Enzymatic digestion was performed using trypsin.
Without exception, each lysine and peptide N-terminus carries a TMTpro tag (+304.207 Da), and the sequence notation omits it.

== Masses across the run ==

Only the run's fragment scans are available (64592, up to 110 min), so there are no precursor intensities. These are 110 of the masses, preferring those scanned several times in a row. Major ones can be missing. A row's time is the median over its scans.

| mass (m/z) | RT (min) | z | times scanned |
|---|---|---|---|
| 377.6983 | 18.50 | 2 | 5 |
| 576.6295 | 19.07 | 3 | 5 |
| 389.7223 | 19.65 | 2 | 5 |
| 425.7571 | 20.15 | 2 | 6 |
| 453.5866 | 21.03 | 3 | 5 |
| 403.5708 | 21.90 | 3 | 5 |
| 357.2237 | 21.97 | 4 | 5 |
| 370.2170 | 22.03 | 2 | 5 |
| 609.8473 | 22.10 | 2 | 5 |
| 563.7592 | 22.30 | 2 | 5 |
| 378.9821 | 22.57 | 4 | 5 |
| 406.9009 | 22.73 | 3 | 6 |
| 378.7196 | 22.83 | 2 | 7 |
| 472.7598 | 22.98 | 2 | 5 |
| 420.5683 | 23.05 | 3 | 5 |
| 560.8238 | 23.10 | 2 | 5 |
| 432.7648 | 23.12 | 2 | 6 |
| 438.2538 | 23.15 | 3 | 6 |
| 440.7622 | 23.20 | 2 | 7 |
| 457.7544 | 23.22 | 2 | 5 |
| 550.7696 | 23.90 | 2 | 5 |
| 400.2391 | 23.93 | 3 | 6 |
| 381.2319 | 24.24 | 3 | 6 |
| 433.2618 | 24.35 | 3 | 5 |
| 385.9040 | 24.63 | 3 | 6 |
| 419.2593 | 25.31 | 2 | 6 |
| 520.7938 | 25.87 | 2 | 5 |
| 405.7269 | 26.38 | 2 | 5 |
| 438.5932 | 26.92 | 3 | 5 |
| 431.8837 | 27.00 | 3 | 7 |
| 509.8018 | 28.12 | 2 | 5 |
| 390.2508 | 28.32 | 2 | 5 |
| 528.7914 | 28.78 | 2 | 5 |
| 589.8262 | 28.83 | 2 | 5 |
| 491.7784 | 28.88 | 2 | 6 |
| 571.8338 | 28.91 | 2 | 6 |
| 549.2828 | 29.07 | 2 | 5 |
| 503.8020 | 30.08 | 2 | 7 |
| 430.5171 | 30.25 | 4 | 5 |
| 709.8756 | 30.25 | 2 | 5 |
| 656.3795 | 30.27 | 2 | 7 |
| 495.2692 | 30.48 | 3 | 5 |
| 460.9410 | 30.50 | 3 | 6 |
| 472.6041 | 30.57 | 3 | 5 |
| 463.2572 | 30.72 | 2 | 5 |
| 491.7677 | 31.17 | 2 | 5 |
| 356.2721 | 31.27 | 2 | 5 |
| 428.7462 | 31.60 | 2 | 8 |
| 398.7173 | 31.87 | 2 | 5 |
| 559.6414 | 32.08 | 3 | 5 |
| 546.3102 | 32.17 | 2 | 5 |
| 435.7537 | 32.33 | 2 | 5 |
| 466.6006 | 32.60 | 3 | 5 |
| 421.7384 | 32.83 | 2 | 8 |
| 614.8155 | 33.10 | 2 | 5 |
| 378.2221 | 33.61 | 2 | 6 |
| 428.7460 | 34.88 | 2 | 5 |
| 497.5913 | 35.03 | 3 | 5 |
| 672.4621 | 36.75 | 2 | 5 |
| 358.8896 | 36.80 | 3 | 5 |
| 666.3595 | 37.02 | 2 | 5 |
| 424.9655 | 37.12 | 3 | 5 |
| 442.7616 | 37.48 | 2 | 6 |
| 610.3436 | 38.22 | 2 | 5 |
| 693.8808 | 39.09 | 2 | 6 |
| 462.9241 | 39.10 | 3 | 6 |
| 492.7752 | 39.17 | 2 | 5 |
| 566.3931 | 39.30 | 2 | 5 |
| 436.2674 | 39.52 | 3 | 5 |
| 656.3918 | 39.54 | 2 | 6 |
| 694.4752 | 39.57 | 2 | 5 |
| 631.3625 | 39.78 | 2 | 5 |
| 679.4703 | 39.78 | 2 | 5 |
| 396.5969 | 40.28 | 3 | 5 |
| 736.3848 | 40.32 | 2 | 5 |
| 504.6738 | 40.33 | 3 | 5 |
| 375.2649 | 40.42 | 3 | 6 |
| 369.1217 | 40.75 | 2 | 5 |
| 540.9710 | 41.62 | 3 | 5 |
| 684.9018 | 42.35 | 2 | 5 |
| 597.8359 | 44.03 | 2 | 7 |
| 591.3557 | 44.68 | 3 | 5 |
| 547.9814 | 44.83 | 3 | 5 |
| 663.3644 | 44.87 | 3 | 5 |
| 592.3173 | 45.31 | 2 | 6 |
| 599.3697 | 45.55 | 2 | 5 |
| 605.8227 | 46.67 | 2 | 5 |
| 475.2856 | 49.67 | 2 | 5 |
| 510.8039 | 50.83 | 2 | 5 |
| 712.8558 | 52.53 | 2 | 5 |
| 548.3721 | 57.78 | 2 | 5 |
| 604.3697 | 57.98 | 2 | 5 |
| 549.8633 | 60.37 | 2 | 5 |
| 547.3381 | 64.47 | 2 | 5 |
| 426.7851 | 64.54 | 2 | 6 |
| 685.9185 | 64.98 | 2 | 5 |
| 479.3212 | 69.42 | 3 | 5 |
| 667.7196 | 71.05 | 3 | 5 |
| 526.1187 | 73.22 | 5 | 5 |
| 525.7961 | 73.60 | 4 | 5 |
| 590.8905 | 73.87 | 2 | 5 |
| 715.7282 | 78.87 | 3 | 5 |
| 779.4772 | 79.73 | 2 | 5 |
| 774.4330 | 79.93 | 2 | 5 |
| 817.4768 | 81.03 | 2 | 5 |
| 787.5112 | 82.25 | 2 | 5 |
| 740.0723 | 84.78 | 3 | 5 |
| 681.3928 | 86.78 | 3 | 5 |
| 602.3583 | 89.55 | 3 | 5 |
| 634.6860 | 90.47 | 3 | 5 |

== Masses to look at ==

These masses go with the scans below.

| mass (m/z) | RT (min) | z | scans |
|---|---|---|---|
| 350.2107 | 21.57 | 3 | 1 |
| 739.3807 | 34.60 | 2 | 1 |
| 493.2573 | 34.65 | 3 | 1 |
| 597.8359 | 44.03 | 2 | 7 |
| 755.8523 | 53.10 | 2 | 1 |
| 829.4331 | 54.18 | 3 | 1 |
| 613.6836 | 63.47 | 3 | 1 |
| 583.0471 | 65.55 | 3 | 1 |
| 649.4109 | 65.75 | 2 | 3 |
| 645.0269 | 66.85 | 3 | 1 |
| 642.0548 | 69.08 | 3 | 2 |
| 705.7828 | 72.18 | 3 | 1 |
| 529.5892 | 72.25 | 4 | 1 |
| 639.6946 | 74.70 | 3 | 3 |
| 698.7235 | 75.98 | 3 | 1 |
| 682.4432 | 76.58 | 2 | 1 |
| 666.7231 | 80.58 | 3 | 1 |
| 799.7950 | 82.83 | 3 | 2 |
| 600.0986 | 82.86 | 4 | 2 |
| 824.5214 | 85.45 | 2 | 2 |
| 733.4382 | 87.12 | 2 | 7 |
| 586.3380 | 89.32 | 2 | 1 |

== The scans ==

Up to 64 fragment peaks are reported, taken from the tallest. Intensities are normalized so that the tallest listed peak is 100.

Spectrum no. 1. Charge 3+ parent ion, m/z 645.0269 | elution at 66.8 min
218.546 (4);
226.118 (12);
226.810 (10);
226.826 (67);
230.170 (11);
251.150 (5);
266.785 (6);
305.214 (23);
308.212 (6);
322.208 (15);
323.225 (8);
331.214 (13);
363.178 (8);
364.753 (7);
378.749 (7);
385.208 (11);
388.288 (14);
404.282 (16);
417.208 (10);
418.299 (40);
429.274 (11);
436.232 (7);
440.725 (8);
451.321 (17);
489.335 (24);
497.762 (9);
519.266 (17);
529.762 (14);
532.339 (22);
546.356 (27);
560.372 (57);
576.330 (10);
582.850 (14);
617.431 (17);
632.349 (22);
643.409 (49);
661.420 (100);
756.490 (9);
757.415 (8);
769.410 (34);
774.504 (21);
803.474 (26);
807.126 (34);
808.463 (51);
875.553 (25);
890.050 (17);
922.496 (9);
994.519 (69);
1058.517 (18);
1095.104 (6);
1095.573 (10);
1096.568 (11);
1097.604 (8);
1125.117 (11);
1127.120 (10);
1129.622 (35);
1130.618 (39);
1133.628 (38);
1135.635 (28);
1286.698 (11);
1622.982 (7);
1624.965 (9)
Call: LAATITPQHLM(ox)FNR
How sure: confident
Explained peaks: y3 = 436.232; y6++ = 417.208; y8 = 1058.517; y8++ = 529.762; b1 = 418.299; b2 = 489.335; b3 = 560.372; b4 = 661.420; b5 = 774.504; b6 = 875.553; y4-CH4SO = 519.266; y5-CH4SO = 632.349; y6-CH4SO = 769.410; y6-CH4SO++ = 385.208; y8-CH4SO = 994.519; y8-CH4SO++ = 497.762; y9-CH4SO = 1095.573; b4-H2O = 643.409; b5-H2O = 756.490; internal PQH = 363.178; tag ion = 305.214; y9-CH4SO iso1 = 1096.568

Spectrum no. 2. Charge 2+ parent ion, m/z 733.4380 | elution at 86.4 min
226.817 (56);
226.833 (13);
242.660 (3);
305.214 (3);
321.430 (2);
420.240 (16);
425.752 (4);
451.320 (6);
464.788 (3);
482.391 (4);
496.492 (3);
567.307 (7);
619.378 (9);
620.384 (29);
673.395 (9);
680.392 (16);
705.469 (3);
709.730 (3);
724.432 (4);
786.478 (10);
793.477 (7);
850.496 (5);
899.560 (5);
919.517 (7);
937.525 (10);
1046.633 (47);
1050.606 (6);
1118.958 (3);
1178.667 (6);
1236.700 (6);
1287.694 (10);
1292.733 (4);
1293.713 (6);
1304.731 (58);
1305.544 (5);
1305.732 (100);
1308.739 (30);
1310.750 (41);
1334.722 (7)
Call: DFLLGSLQLR
How sure: confident
Explained peaks: y6 = 673.395; y7 = 786.478; y8 = 899.560; y9 = 1046.633; b1 = 420.240; b2 = 567.307; b3 = 680.392; b4 = 793.477; b5 = 850.496; b6 = 937.525; b7 = 1050.606; b8 = 1178.667; b6-H2O = 919.517; parent-H2O++ = 724.432; tag ion = 305.214

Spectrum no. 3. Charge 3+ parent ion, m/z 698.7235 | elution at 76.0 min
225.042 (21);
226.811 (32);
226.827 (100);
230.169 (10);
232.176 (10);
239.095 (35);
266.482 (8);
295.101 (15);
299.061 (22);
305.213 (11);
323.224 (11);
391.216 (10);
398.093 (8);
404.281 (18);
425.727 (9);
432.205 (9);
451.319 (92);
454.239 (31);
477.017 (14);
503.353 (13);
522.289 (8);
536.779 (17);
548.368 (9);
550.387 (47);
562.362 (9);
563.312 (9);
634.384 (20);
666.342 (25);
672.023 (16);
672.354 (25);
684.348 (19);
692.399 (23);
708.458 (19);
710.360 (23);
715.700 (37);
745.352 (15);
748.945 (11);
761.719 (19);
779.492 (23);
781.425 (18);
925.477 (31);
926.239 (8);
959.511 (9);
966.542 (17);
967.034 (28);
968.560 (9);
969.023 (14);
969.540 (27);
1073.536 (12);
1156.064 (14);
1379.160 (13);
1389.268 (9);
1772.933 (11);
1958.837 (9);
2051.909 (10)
Call: VVMM(ox)SGFGSVASAVK
How sure: fairly confident
Explained peaks: y1 = 451.319; y2 = 550.387; y4 = 708.458; y5 = 779.492; b1 = 404.281; b2 = 503.353; b3 = 634.384; b4 = 781.425; b6 = 925.477; tag ion = 305.213

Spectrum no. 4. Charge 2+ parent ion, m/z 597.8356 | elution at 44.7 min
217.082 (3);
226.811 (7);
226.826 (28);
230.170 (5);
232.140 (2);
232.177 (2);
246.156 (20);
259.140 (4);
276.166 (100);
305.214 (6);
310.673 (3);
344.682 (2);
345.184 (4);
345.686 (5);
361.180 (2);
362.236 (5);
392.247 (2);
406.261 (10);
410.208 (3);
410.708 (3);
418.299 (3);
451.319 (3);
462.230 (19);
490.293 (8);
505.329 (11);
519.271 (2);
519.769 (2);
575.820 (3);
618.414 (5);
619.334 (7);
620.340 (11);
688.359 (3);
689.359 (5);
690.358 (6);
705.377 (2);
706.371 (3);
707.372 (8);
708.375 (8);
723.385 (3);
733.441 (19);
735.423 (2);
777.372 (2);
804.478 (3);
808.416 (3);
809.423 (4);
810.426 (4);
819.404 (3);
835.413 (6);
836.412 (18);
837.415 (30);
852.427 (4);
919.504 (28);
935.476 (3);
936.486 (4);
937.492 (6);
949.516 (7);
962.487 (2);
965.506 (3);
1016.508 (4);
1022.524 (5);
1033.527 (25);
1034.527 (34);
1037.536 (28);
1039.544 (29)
Call: TVLDADTR
How sure: confident
Explained peaks: y2 = 276.166; y4 = 462.230; b1 = 406.261; b2 = 505.329; b3 = 618.414; b4 = 733.441; b5 = 804.478; b6 = 919.504; y2-NH3 = 259.140; tag ion = 305.214

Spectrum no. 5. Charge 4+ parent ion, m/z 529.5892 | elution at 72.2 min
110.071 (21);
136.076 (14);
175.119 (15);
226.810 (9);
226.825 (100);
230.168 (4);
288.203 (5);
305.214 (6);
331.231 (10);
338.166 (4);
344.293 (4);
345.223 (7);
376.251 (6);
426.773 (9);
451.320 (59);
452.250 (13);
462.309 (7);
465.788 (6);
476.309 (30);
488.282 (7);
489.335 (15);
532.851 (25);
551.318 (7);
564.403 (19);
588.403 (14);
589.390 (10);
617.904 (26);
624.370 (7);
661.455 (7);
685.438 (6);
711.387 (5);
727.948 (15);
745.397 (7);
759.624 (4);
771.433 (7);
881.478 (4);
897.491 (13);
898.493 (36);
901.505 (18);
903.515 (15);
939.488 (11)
Call: DKVILGYGPIK
How sure: confident
Explained peaks: y1 = 451.320; y2 = 564.403; y3 = 661.455; y3++ = 331.231; b2++ = 426.773; b3++ = 476.309; b4++ = 532.851; b5++ = 589.390; b6++ = 617.904; b8++ = 727.948; imm. Y = 136.076; tag ion = 305.214

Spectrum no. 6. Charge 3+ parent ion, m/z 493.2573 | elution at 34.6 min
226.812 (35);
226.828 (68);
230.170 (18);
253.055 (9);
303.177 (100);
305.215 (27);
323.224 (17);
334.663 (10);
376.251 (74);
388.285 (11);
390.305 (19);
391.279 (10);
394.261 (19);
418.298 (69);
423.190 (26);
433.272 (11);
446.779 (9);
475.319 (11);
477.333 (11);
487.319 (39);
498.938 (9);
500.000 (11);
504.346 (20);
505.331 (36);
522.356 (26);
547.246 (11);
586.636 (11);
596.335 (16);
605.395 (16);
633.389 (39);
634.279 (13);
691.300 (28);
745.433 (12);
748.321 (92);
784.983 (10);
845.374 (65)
Call: LSQPGGSEDQR
How sure: confident
Explained peaks: y2 = 303.177; y4 = 547.246; y5 = 634.279; y6 = 691.300; y7 = 748.321; y8 = 845.374; y8++ = 423.190; b1 = 418.298; b2 = 505.331; b3 = 633.389; b2-H2O = 487.319; a1 = 390.305; a2 = 477.333; a3 = 605.395; tag ion = 305.215

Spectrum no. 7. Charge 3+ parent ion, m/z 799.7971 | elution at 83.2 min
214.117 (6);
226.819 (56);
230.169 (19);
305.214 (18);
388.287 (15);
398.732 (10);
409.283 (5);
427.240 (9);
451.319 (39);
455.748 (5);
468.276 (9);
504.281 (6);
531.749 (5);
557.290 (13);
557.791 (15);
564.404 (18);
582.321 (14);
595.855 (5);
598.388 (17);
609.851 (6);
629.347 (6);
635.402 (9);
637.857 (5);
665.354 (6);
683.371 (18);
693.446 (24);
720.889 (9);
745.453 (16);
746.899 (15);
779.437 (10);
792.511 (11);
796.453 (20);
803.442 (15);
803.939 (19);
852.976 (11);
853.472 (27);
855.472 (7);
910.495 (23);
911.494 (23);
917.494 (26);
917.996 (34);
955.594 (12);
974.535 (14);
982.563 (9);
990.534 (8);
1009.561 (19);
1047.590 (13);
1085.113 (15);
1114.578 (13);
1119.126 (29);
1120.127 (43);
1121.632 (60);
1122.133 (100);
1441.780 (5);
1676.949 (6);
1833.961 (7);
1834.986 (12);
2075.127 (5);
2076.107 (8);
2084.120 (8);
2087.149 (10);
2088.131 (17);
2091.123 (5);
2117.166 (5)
Call: STFRPNPIGMSLVELK
How sure: confident
Explained peaks: y1 = 451.319; y2 = 564.404; y3 = 693.446; y4 = 792.511; b4 = 796.453; b4++ = 398.732; b6++ = 504.281; b9++ = 637.857; b11++ = 746.899; b12++ = 803.442; b13++ = 852.976; b14 = 1833.961; b14++ = 917.494; b4-NH3 = 779.437; b6-NH3 = 990.534; b9-NH3++ = 629.347; tag ion = 305.214; b12++ iso1 = 803.939; b14++ iso1 = 917.996

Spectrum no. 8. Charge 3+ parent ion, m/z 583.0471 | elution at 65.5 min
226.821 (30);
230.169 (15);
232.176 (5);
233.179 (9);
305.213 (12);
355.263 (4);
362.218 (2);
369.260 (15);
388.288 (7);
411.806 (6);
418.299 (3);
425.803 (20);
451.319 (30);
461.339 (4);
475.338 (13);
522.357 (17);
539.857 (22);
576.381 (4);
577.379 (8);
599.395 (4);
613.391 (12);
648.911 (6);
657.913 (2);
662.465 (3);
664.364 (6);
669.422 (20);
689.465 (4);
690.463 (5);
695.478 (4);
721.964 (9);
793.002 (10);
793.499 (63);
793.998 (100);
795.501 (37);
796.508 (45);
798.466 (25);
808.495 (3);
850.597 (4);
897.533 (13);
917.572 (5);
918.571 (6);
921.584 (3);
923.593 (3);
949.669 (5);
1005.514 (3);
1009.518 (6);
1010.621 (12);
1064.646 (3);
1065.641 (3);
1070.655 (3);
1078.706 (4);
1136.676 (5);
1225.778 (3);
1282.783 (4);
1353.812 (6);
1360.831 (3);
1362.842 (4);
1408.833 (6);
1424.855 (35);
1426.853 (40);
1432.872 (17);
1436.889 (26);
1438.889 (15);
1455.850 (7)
Call: KLVEFAK
How sure: confident
Explained peaks: y1 = 451.319; y2 = 522.357; y3 = 669.422; y4 = 798.466; y5 = 897.533; y6 = 1010.621; b1++ = 369.260; b2 = 850.597; b2++ = 425.803; b3 = 949.669; b3++ = 475.338; b4 = 1078.706; b4++ = 539.857; b5 = 1225.778; b5++ = 613.391; b6++ = 648.911; tag ion = 305.213

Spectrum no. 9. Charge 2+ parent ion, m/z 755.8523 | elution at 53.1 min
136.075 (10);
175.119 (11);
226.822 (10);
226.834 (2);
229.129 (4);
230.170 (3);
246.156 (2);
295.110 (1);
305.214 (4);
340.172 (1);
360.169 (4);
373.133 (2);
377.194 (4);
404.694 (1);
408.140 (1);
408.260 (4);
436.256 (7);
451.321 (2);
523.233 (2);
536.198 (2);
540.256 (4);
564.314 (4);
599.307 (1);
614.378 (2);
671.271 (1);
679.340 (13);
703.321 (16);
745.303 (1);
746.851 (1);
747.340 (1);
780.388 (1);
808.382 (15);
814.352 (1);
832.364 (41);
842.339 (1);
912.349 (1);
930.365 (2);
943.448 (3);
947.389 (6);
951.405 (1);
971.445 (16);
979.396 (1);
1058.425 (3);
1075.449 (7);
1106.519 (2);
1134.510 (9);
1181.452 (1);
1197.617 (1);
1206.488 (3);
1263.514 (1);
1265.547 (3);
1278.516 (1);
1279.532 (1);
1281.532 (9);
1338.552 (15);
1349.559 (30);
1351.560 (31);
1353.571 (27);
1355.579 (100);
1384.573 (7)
Call: MQDEYYMAR
How sure: confident
Explained peaks: y1 = 175.119; y2 = 246.156; y3 = 377.194; y4 = 540.256; y5 = 703.321; y6 = 832.364; y7 = 947.389; y8 = 1075.449; b1 = 436.256; b2 = 564.314; b3 = 679.340; b4 = 808.382; b5 = 971.445; b6 = 1134.510; b7 = 1265.547; y2-NH3 = 229.129; y3-NH3 = 360.169; y4-NH3 = 523.233; y6-H2O = 814.352; y7-NH3 = 930.365; y8-NH3 = 1058.425; a1 = 408.260; a4 = 780.388; a5 = 943.448; a6 = 1106.519; parent-H2O++ = 746.851; parent-NH3++ = 747.340; internal YM = 295.110; internal QDE = 373.133; internal DEY = 408.140; internal QDEY = 536.198; imm. Y = 136.075; tag ion = 305.214

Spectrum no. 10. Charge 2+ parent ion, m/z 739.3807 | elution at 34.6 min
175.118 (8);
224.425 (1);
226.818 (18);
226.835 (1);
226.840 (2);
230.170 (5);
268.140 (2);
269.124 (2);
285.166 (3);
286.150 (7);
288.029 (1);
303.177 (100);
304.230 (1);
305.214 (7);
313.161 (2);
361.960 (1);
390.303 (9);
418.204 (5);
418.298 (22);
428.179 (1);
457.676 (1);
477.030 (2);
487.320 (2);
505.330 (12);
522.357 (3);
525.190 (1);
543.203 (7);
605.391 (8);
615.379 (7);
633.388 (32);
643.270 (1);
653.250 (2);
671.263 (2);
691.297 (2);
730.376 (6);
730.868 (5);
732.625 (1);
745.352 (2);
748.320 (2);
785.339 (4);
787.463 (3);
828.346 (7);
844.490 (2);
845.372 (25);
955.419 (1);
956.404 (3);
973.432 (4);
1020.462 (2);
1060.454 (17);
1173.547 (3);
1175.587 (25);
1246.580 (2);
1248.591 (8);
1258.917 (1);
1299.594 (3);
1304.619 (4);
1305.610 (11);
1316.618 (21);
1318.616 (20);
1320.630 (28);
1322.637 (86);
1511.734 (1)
Same neutral mass as scan 6, at another charge and at about the same time. Recurring here: scan 6's b1, b2, b3, y2, y6, y7 and y8.
Call: LSQPGGSEDQR
How sure: confident
Explained peaks: y1 = 175.118; y2 = 303.177; y3 = 418.204; y6 = 691.297; y7 = 748.320; y8 = 845.372; y9 = 973.432; y10 = 1060.454; b1 = 418.298; b2 = 505.330; b3 = 633.388; b5 = 787.463; b6 = 844.490; b9 = 1175.587; y2-H2O = 285.166; y2-NH3 = 286.150; y8-NH3 = 828.346; y9-H2O = 955.419; y9-NH3 = 956.404; b2-H2O = 487.320; b3-H2O = 615.379; a1 = 390.303; a3 = 605.391; parent-H2O++ = 730.376; parent-NH3++ = 730.868; internal PGGSE = 428.179; internal PGGSED = 543.203; tag ion = 305.214

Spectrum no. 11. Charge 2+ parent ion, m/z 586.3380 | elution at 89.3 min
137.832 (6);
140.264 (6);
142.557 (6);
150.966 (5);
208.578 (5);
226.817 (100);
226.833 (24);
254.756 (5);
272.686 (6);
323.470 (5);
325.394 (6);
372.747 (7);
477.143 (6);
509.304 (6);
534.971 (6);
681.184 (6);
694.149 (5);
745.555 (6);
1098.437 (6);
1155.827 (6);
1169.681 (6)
Call: unknown

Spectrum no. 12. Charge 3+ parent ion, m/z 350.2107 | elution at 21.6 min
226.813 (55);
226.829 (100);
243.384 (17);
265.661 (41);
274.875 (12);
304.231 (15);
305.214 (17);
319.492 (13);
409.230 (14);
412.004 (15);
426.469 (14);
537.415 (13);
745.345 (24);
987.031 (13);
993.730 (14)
Call: no peptide assigned

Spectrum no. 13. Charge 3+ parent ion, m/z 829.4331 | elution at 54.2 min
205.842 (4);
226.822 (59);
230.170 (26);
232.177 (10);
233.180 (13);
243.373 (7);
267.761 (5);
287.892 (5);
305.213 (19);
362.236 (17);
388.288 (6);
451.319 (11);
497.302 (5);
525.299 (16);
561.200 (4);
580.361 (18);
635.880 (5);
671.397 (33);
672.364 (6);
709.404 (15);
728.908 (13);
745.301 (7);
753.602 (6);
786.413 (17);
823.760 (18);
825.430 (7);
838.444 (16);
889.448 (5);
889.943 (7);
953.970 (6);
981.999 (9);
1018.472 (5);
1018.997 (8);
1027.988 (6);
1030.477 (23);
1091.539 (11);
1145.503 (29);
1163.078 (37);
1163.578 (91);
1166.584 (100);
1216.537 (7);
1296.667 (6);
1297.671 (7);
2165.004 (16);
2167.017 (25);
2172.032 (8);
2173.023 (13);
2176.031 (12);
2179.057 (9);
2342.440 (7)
Call: GYFNEDDAKEEEK
How sure: confident
Explained peaks: y1 = 451.319; y2 = 580.361; y3 = 709.404; y4 = 838.444; y5++ = 635.880; y6++ = 671.397; y7++ = 728.908; b1 = 362.236; b2 = 525.299; b3 = 672.364; b4 = 786.413; b6 = 1030.477; b7 = 1145.503; b8 = 1216.537; b10++ = 889.448; b11++ = 953.970; a2 = 497.302; parent-NH3+++ = 823.760; tag ion = 305.213; b10++ iso1 = 889.943

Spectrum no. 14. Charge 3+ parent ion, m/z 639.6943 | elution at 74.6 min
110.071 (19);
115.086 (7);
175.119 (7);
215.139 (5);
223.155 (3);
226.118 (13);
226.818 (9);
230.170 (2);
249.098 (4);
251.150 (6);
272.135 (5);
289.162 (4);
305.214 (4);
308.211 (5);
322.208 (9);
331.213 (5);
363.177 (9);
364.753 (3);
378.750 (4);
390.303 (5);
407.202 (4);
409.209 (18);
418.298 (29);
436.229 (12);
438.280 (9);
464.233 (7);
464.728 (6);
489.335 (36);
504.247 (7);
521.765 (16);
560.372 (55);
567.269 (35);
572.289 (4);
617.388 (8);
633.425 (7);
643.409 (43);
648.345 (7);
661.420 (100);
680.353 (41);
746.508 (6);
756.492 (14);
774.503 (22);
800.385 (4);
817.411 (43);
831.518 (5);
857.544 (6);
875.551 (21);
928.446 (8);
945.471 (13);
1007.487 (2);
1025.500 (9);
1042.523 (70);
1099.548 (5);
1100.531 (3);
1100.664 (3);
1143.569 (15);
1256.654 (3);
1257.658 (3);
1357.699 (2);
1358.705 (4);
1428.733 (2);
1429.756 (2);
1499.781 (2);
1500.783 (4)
Against scan 1, this peptide measures about 16.00 Da lighter. The peaks in common include that scan's b1, b2, b3, b4, b5, b6 and y3. Shifted by that mass, divided by the ion's charge: scan 1's y6++ to 409.209, y8 to 1042.523, y8++ to 521.765.
Call: LAATITPQHLMFNR
How sure: confident
Explained peaks: y1 = 175.119; y2 = 289.162; y3 = 436.229; y4 = 567.269; y5 = 680.353; y6 = 817.411; y6++ = 409.209; y7 = 945.471; y8 = 1042.523; y8++ = 521.765; y9 = 1143.569; y9++ = 572.289; y10 = 1256.654; y11 = 1357.699; y12 = 1428.733; y13 = 1499.781; b1 = 418.298; b2 = 489.335; b3 = 560.372; b4 = 661.420; b5 = 774.503; b6 = 875.551; b8 = 1100.664; y2-NH3 = 272.135; y6-NH3 = 800.385; y7-NH3 = 928.446; y7-NH3++ = 464.728; y8-NH3 = 1025.500; b4-H2O = 643.409; b5-H2O = 756.492; b6-H2O = 857.544; a1 = 390.303; a4 = 633.425; a5 = 746.508; internal TI = 215.139; internal HL-CO = 223.155; internal PQ = 226.118; internal HL = 251.150; internal PQH = 363.177; imm. H = 110.071; tag ion = 305.214; y10 iso1 = 1257.658

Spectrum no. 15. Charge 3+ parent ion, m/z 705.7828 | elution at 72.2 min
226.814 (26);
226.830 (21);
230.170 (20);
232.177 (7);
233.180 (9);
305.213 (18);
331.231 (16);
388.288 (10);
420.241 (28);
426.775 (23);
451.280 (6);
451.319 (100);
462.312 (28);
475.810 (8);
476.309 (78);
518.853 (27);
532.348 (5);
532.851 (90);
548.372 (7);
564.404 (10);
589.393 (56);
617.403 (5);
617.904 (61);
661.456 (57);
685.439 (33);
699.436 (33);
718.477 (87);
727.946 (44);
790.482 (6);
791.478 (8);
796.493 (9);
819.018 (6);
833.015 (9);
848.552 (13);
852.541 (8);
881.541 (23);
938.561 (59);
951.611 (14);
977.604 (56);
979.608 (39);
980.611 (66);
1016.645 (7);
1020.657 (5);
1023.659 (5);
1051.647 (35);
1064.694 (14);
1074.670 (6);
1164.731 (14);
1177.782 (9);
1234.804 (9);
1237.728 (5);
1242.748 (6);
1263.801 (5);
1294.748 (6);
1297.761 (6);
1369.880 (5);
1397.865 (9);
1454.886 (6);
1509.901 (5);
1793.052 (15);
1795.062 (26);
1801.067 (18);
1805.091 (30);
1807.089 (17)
Same neutral mass as scan 5, in a different charge state and at about the same time. Recurring here: scan 5's b4++, b5++, b6++, b8++, y1, y2, y3 and y3++.
Call: DKVILGYGPIK
How sure: confident
Explained peaks: y1 = 451.319; y2 = 564.404; y3 = 661.456; y3++ = 331.231; y4 = 718.477; y5 = 881.541; y6 = 938.561; y7 = 1051.647; y8 = 1164.731; y9 = 1263.801; y10++ = 848.552; b1 = 420.241; b2 = 852.541; b2++ = 426.775; b3 = 951.611; b3++ = 476.309; b4 = 1064.694; b4++ = 532.851; b5 = 1177.782; b5++ = 589.393; b6 = 1234.804; b6++ = 617.904; b7 = 1397.865; b7++ = 699.436; b8 = 1454.886; b8++ = 727.946; b10++ = 833.015; tag ion = 305.213

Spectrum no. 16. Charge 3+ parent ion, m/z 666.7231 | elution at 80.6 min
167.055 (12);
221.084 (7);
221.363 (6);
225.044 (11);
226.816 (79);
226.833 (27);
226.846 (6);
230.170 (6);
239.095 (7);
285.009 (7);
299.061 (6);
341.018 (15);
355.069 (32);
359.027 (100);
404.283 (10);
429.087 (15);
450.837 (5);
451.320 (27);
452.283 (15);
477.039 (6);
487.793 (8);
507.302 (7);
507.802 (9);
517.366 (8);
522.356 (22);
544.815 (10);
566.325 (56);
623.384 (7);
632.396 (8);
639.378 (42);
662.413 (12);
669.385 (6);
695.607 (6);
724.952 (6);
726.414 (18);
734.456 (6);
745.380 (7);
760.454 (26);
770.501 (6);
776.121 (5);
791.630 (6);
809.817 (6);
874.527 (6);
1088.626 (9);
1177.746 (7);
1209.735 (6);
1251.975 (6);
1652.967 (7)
Call: VIN(deam)QLTGGLAGM(ox)AK
How sure: fairly confident
Explained peaks: y1 = 451.320; y2 = 522.356; y4 = 726.414; b1 = 404.283; b2 = 517.366; b3 = 632.396; b4 = 760.454; b8 = 1088.626; y4-CH4SO = 662.413

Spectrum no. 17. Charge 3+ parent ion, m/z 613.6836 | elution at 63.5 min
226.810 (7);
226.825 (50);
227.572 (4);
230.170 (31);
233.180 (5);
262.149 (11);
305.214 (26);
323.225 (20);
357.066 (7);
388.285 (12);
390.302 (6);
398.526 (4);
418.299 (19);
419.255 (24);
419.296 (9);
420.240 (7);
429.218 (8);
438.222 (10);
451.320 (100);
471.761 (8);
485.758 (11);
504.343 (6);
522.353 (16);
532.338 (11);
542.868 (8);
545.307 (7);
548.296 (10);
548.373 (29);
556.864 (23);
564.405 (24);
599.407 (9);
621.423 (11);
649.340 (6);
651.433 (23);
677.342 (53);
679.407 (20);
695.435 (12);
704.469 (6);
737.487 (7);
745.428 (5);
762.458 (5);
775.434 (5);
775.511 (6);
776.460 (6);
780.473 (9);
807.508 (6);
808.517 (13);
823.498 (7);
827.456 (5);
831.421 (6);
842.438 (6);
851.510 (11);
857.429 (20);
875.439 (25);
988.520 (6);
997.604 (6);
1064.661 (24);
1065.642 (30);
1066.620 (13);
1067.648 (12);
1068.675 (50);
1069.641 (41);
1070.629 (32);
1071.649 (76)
Call: DQEPTLAESLK
How sure: confident
Explained peaks: y1 = 451.320; y2 = 564.405; y3 = 651.433; y4 = 780.473; y5 = 851.510; y7 = 1065.642; b1 = 420.240; b2 = 548.296; b3 = 677.342; b5 = 875.439; b6 = 988.520; y4-H2O = 762.458; b5-H2O = 857.429; a3 = 649.340; tag ion = 305.214

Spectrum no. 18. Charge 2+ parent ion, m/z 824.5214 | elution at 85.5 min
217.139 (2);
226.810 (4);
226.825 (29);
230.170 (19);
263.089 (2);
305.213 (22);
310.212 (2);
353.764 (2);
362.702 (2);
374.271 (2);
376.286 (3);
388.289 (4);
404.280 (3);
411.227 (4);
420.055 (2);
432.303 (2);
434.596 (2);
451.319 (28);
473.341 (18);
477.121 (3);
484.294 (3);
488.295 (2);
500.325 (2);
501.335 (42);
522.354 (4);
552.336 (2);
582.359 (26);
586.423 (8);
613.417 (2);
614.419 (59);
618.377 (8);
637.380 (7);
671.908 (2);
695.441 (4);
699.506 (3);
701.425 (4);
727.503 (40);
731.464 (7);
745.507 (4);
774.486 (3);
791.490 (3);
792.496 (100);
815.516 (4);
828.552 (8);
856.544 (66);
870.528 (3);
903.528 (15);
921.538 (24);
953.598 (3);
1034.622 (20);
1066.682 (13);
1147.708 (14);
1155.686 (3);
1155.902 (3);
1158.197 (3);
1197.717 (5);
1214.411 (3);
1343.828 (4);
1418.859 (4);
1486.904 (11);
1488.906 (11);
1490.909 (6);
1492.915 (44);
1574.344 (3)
Call: PVLLEPIMK
How sure: confident
Explained peaks: y1 = 451.319; y2 = 582.359; y3 = 695.441; y4 = 792.496; y5 = 921.538; y6 = 1034.622; y7 = 1147.708; b2 = 501.335; b3 = 614.419; b4 = 727.503; b5 = 856.544; b6 = 953.598; b7 = 1066.682; b8 = 1197.717; y4-H2O = 774.486; y5-H2O = 903.528; a1 = 374.271; a2 = 473.341; a3 = 586.423; a4 = 699.506; a5 = 828.552; parent-H2O++ = 815.516; tag ion = 305.213

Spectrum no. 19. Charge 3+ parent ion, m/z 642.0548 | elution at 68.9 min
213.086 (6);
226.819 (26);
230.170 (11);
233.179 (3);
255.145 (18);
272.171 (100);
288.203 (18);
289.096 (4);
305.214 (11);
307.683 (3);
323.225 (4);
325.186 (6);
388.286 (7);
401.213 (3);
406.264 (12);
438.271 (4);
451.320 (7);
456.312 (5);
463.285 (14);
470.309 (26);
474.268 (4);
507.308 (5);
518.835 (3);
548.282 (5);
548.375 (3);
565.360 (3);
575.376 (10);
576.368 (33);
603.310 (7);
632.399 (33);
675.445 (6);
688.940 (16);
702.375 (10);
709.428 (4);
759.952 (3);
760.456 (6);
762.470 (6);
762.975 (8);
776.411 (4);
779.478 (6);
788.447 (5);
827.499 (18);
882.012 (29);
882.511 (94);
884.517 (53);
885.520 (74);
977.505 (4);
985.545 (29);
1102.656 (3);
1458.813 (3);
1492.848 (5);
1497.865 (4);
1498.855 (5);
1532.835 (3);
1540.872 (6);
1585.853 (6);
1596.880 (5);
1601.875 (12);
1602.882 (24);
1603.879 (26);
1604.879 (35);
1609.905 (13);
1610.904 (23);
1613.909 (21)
Call: TTKPLNIFEPR
How sure: confident
Explained peaks: y2 = 272.171; y3 = 401.213; y4 = 548.282; y8 = 985.545; y9++ = 709.428; y10++ = 759.952; b1 = 406.264; b2 = 507.308; b3++ = 470.309; b4++ = 518.835; b5++ = 575.376; b6++ = 632.399; b7++ = 688.940; b8++ = 762.470; y2-NH3 = 255.145; internal PLN = 325.186; internal PLNI = 438.271; tag ion = 305.214; y10++ iso1 = 760.456; b8++ iso1 = 762.975

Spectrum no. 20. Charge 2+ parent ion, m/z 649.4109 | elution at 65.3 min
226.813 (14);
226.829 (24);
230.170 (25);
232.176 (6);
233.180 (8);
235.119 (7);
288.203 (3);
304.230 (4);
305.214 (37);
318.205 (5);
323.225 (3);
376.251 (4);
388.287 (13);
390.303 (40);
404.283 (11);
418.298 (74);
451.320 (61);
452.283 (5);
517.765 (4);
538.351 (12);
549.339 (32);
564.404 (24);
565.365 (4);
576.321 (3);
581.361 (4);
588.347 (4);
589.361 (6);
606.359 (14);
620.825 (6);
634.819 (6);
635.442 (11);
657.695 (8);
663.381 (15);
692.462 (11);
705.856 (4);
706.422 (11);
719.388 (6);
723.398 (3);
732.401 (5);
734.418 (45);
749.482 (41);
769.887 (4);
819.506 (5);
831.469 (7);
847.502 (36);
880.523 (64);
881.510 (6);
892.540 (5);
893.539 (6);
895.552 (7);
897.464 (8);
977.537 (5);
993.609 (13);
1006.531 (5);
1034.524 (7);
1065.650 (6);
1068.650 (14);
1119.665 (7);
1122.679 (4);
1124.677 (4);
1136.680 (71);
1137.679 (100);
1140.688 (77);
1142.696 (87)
Call: IMGGALK
How sure: confident
Explained peaks: y1 = 451.320; y2 = 564.404; y3 = 635.442; y4 = 692.462; y5 = 749.482; y6 = 880.523; b1 = 418.298; b2 = 549.339; b3 = 606.359; b4 = 663.381; b5 = 734.418; b6 = 847.502; b3-H2O = 588.347; a1 = 390.303; a5 = 706.422; a6 = 819.506; tag ion = 305.214

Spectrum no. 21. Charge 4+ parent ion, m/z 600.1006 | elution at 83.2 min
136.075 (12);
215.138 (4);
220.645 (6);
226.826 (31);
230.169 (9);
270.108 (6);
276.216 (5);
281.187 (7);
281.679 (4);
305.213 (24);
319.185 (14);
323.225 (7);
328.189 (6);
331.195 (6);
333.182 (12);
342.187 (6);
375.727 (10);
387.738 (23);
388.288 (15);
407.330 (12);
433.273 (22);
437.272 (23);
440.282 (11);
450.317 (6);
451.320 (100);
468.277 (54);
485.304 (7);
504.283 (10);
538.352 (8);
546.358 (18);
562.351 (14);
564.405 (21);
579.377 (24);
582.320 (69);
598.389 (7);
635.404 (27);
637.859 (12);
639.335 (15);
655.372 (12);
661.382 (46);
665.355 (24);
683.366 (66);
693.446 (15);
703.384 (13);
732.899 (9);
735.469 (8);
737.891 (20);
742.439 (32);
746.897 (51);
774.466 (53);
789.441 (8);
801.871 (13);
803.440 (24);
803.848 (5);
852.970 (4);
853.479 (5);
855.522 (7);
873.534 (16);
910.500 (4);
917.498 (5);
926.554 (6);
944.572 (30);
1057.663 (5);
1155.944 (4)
Same neutral mass as scan 7, in a different charge state and at about the same time. Shared peaks include scan 7's b9++, b11++, b12++, b13++, b14++, y1, y2 and y3.
Call: STFRPNPIGMSLVELK
How sure: confident
Explained peaks: y1 = 451.320; y2 = 564.405; y3 = 693.446; b6++ = 504.283; b9++ = 637.859; b10++ = 703.384; b11++ = 746.897; b12++ = 803.440; b13++ = 852.970; b14++ = 917.498; b11-H2O++ = 737.891; tag ion = 305.213; b13++ iso1 = 853.479

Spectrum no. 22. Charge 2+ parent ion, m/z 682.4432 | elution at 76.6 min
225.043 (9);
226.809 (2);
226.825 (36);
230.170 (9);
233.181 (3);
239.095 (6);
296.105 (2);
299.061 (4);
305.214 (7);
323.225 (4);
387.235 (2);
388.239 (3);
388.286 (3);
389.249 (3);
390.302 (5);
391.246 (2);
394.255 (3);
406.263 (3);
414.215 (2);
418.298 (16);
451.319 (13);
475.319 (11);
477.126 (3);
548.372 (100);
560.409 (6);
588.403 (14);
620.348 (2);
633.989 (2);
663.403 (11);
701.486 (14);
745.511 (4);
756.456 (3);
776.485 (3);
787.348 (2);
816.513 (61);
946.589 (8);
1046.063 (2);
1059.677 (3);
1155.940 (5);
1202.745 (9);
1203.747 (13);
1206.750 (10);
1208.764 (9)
Call: LGLLDPK
How sure: confident
Explained peaks: y1 = 451.319; y2 = 548.372; y3 = 663.403; y4 = 776.485; y6 = 946.589; b1 = 418.298; b2 = 475.319; b3 = 588.403; b4 = 701.486; b5 = 816.513; a1 = 390.302; a3 = 560.409; tag ion = 305.214

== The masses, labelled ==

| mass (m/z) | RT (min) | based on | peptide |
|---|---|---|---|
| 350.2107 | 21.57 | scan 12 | not assigned |
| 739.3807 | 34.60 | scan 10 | LSQPGGSEDQR |
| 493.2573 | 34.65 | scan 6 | LSQPGGSEDQR |
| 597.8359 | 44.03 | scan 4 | TVLDADTR |
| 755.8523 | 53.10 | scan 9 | MQDEYYMAR |
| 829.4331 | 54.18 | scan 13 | GYFNEDDAKEEEK |
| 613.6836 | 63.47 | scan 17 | DQEPTLAESLK |
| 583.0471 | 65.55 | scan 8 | KLVEFAK |
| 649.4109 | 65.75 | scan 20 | IMGGALK |
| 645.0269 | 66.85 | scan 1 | LAATITPQHLM(ox)FNR |
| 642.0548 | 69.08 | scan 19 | TTKPLNIFEPR |
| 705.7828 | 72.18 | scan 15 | DKVILGYGPIK |
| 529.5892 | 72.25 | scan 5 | DKVILGYGPIK |
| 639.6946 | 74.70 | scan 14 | LAATITPQHLMFNR |
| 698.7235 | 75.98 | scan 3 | VVMM(ox)SGFGSVASAVK |
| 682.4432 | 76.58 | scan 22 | LGLLDPK |
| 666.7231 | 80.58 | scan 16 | VIN(deam)QLTGGLAGM(ox)AK |
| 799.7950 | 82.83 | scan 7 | STFRPNPIGMSLVELK |
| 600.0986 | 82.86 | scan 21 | STFRPNPIGMSLVELK |
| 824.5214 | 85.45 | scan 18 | PVLLEPIMK |
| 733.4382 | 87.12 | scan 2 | DFLLGSLQLR |
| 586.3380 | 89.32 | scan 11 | not assigned |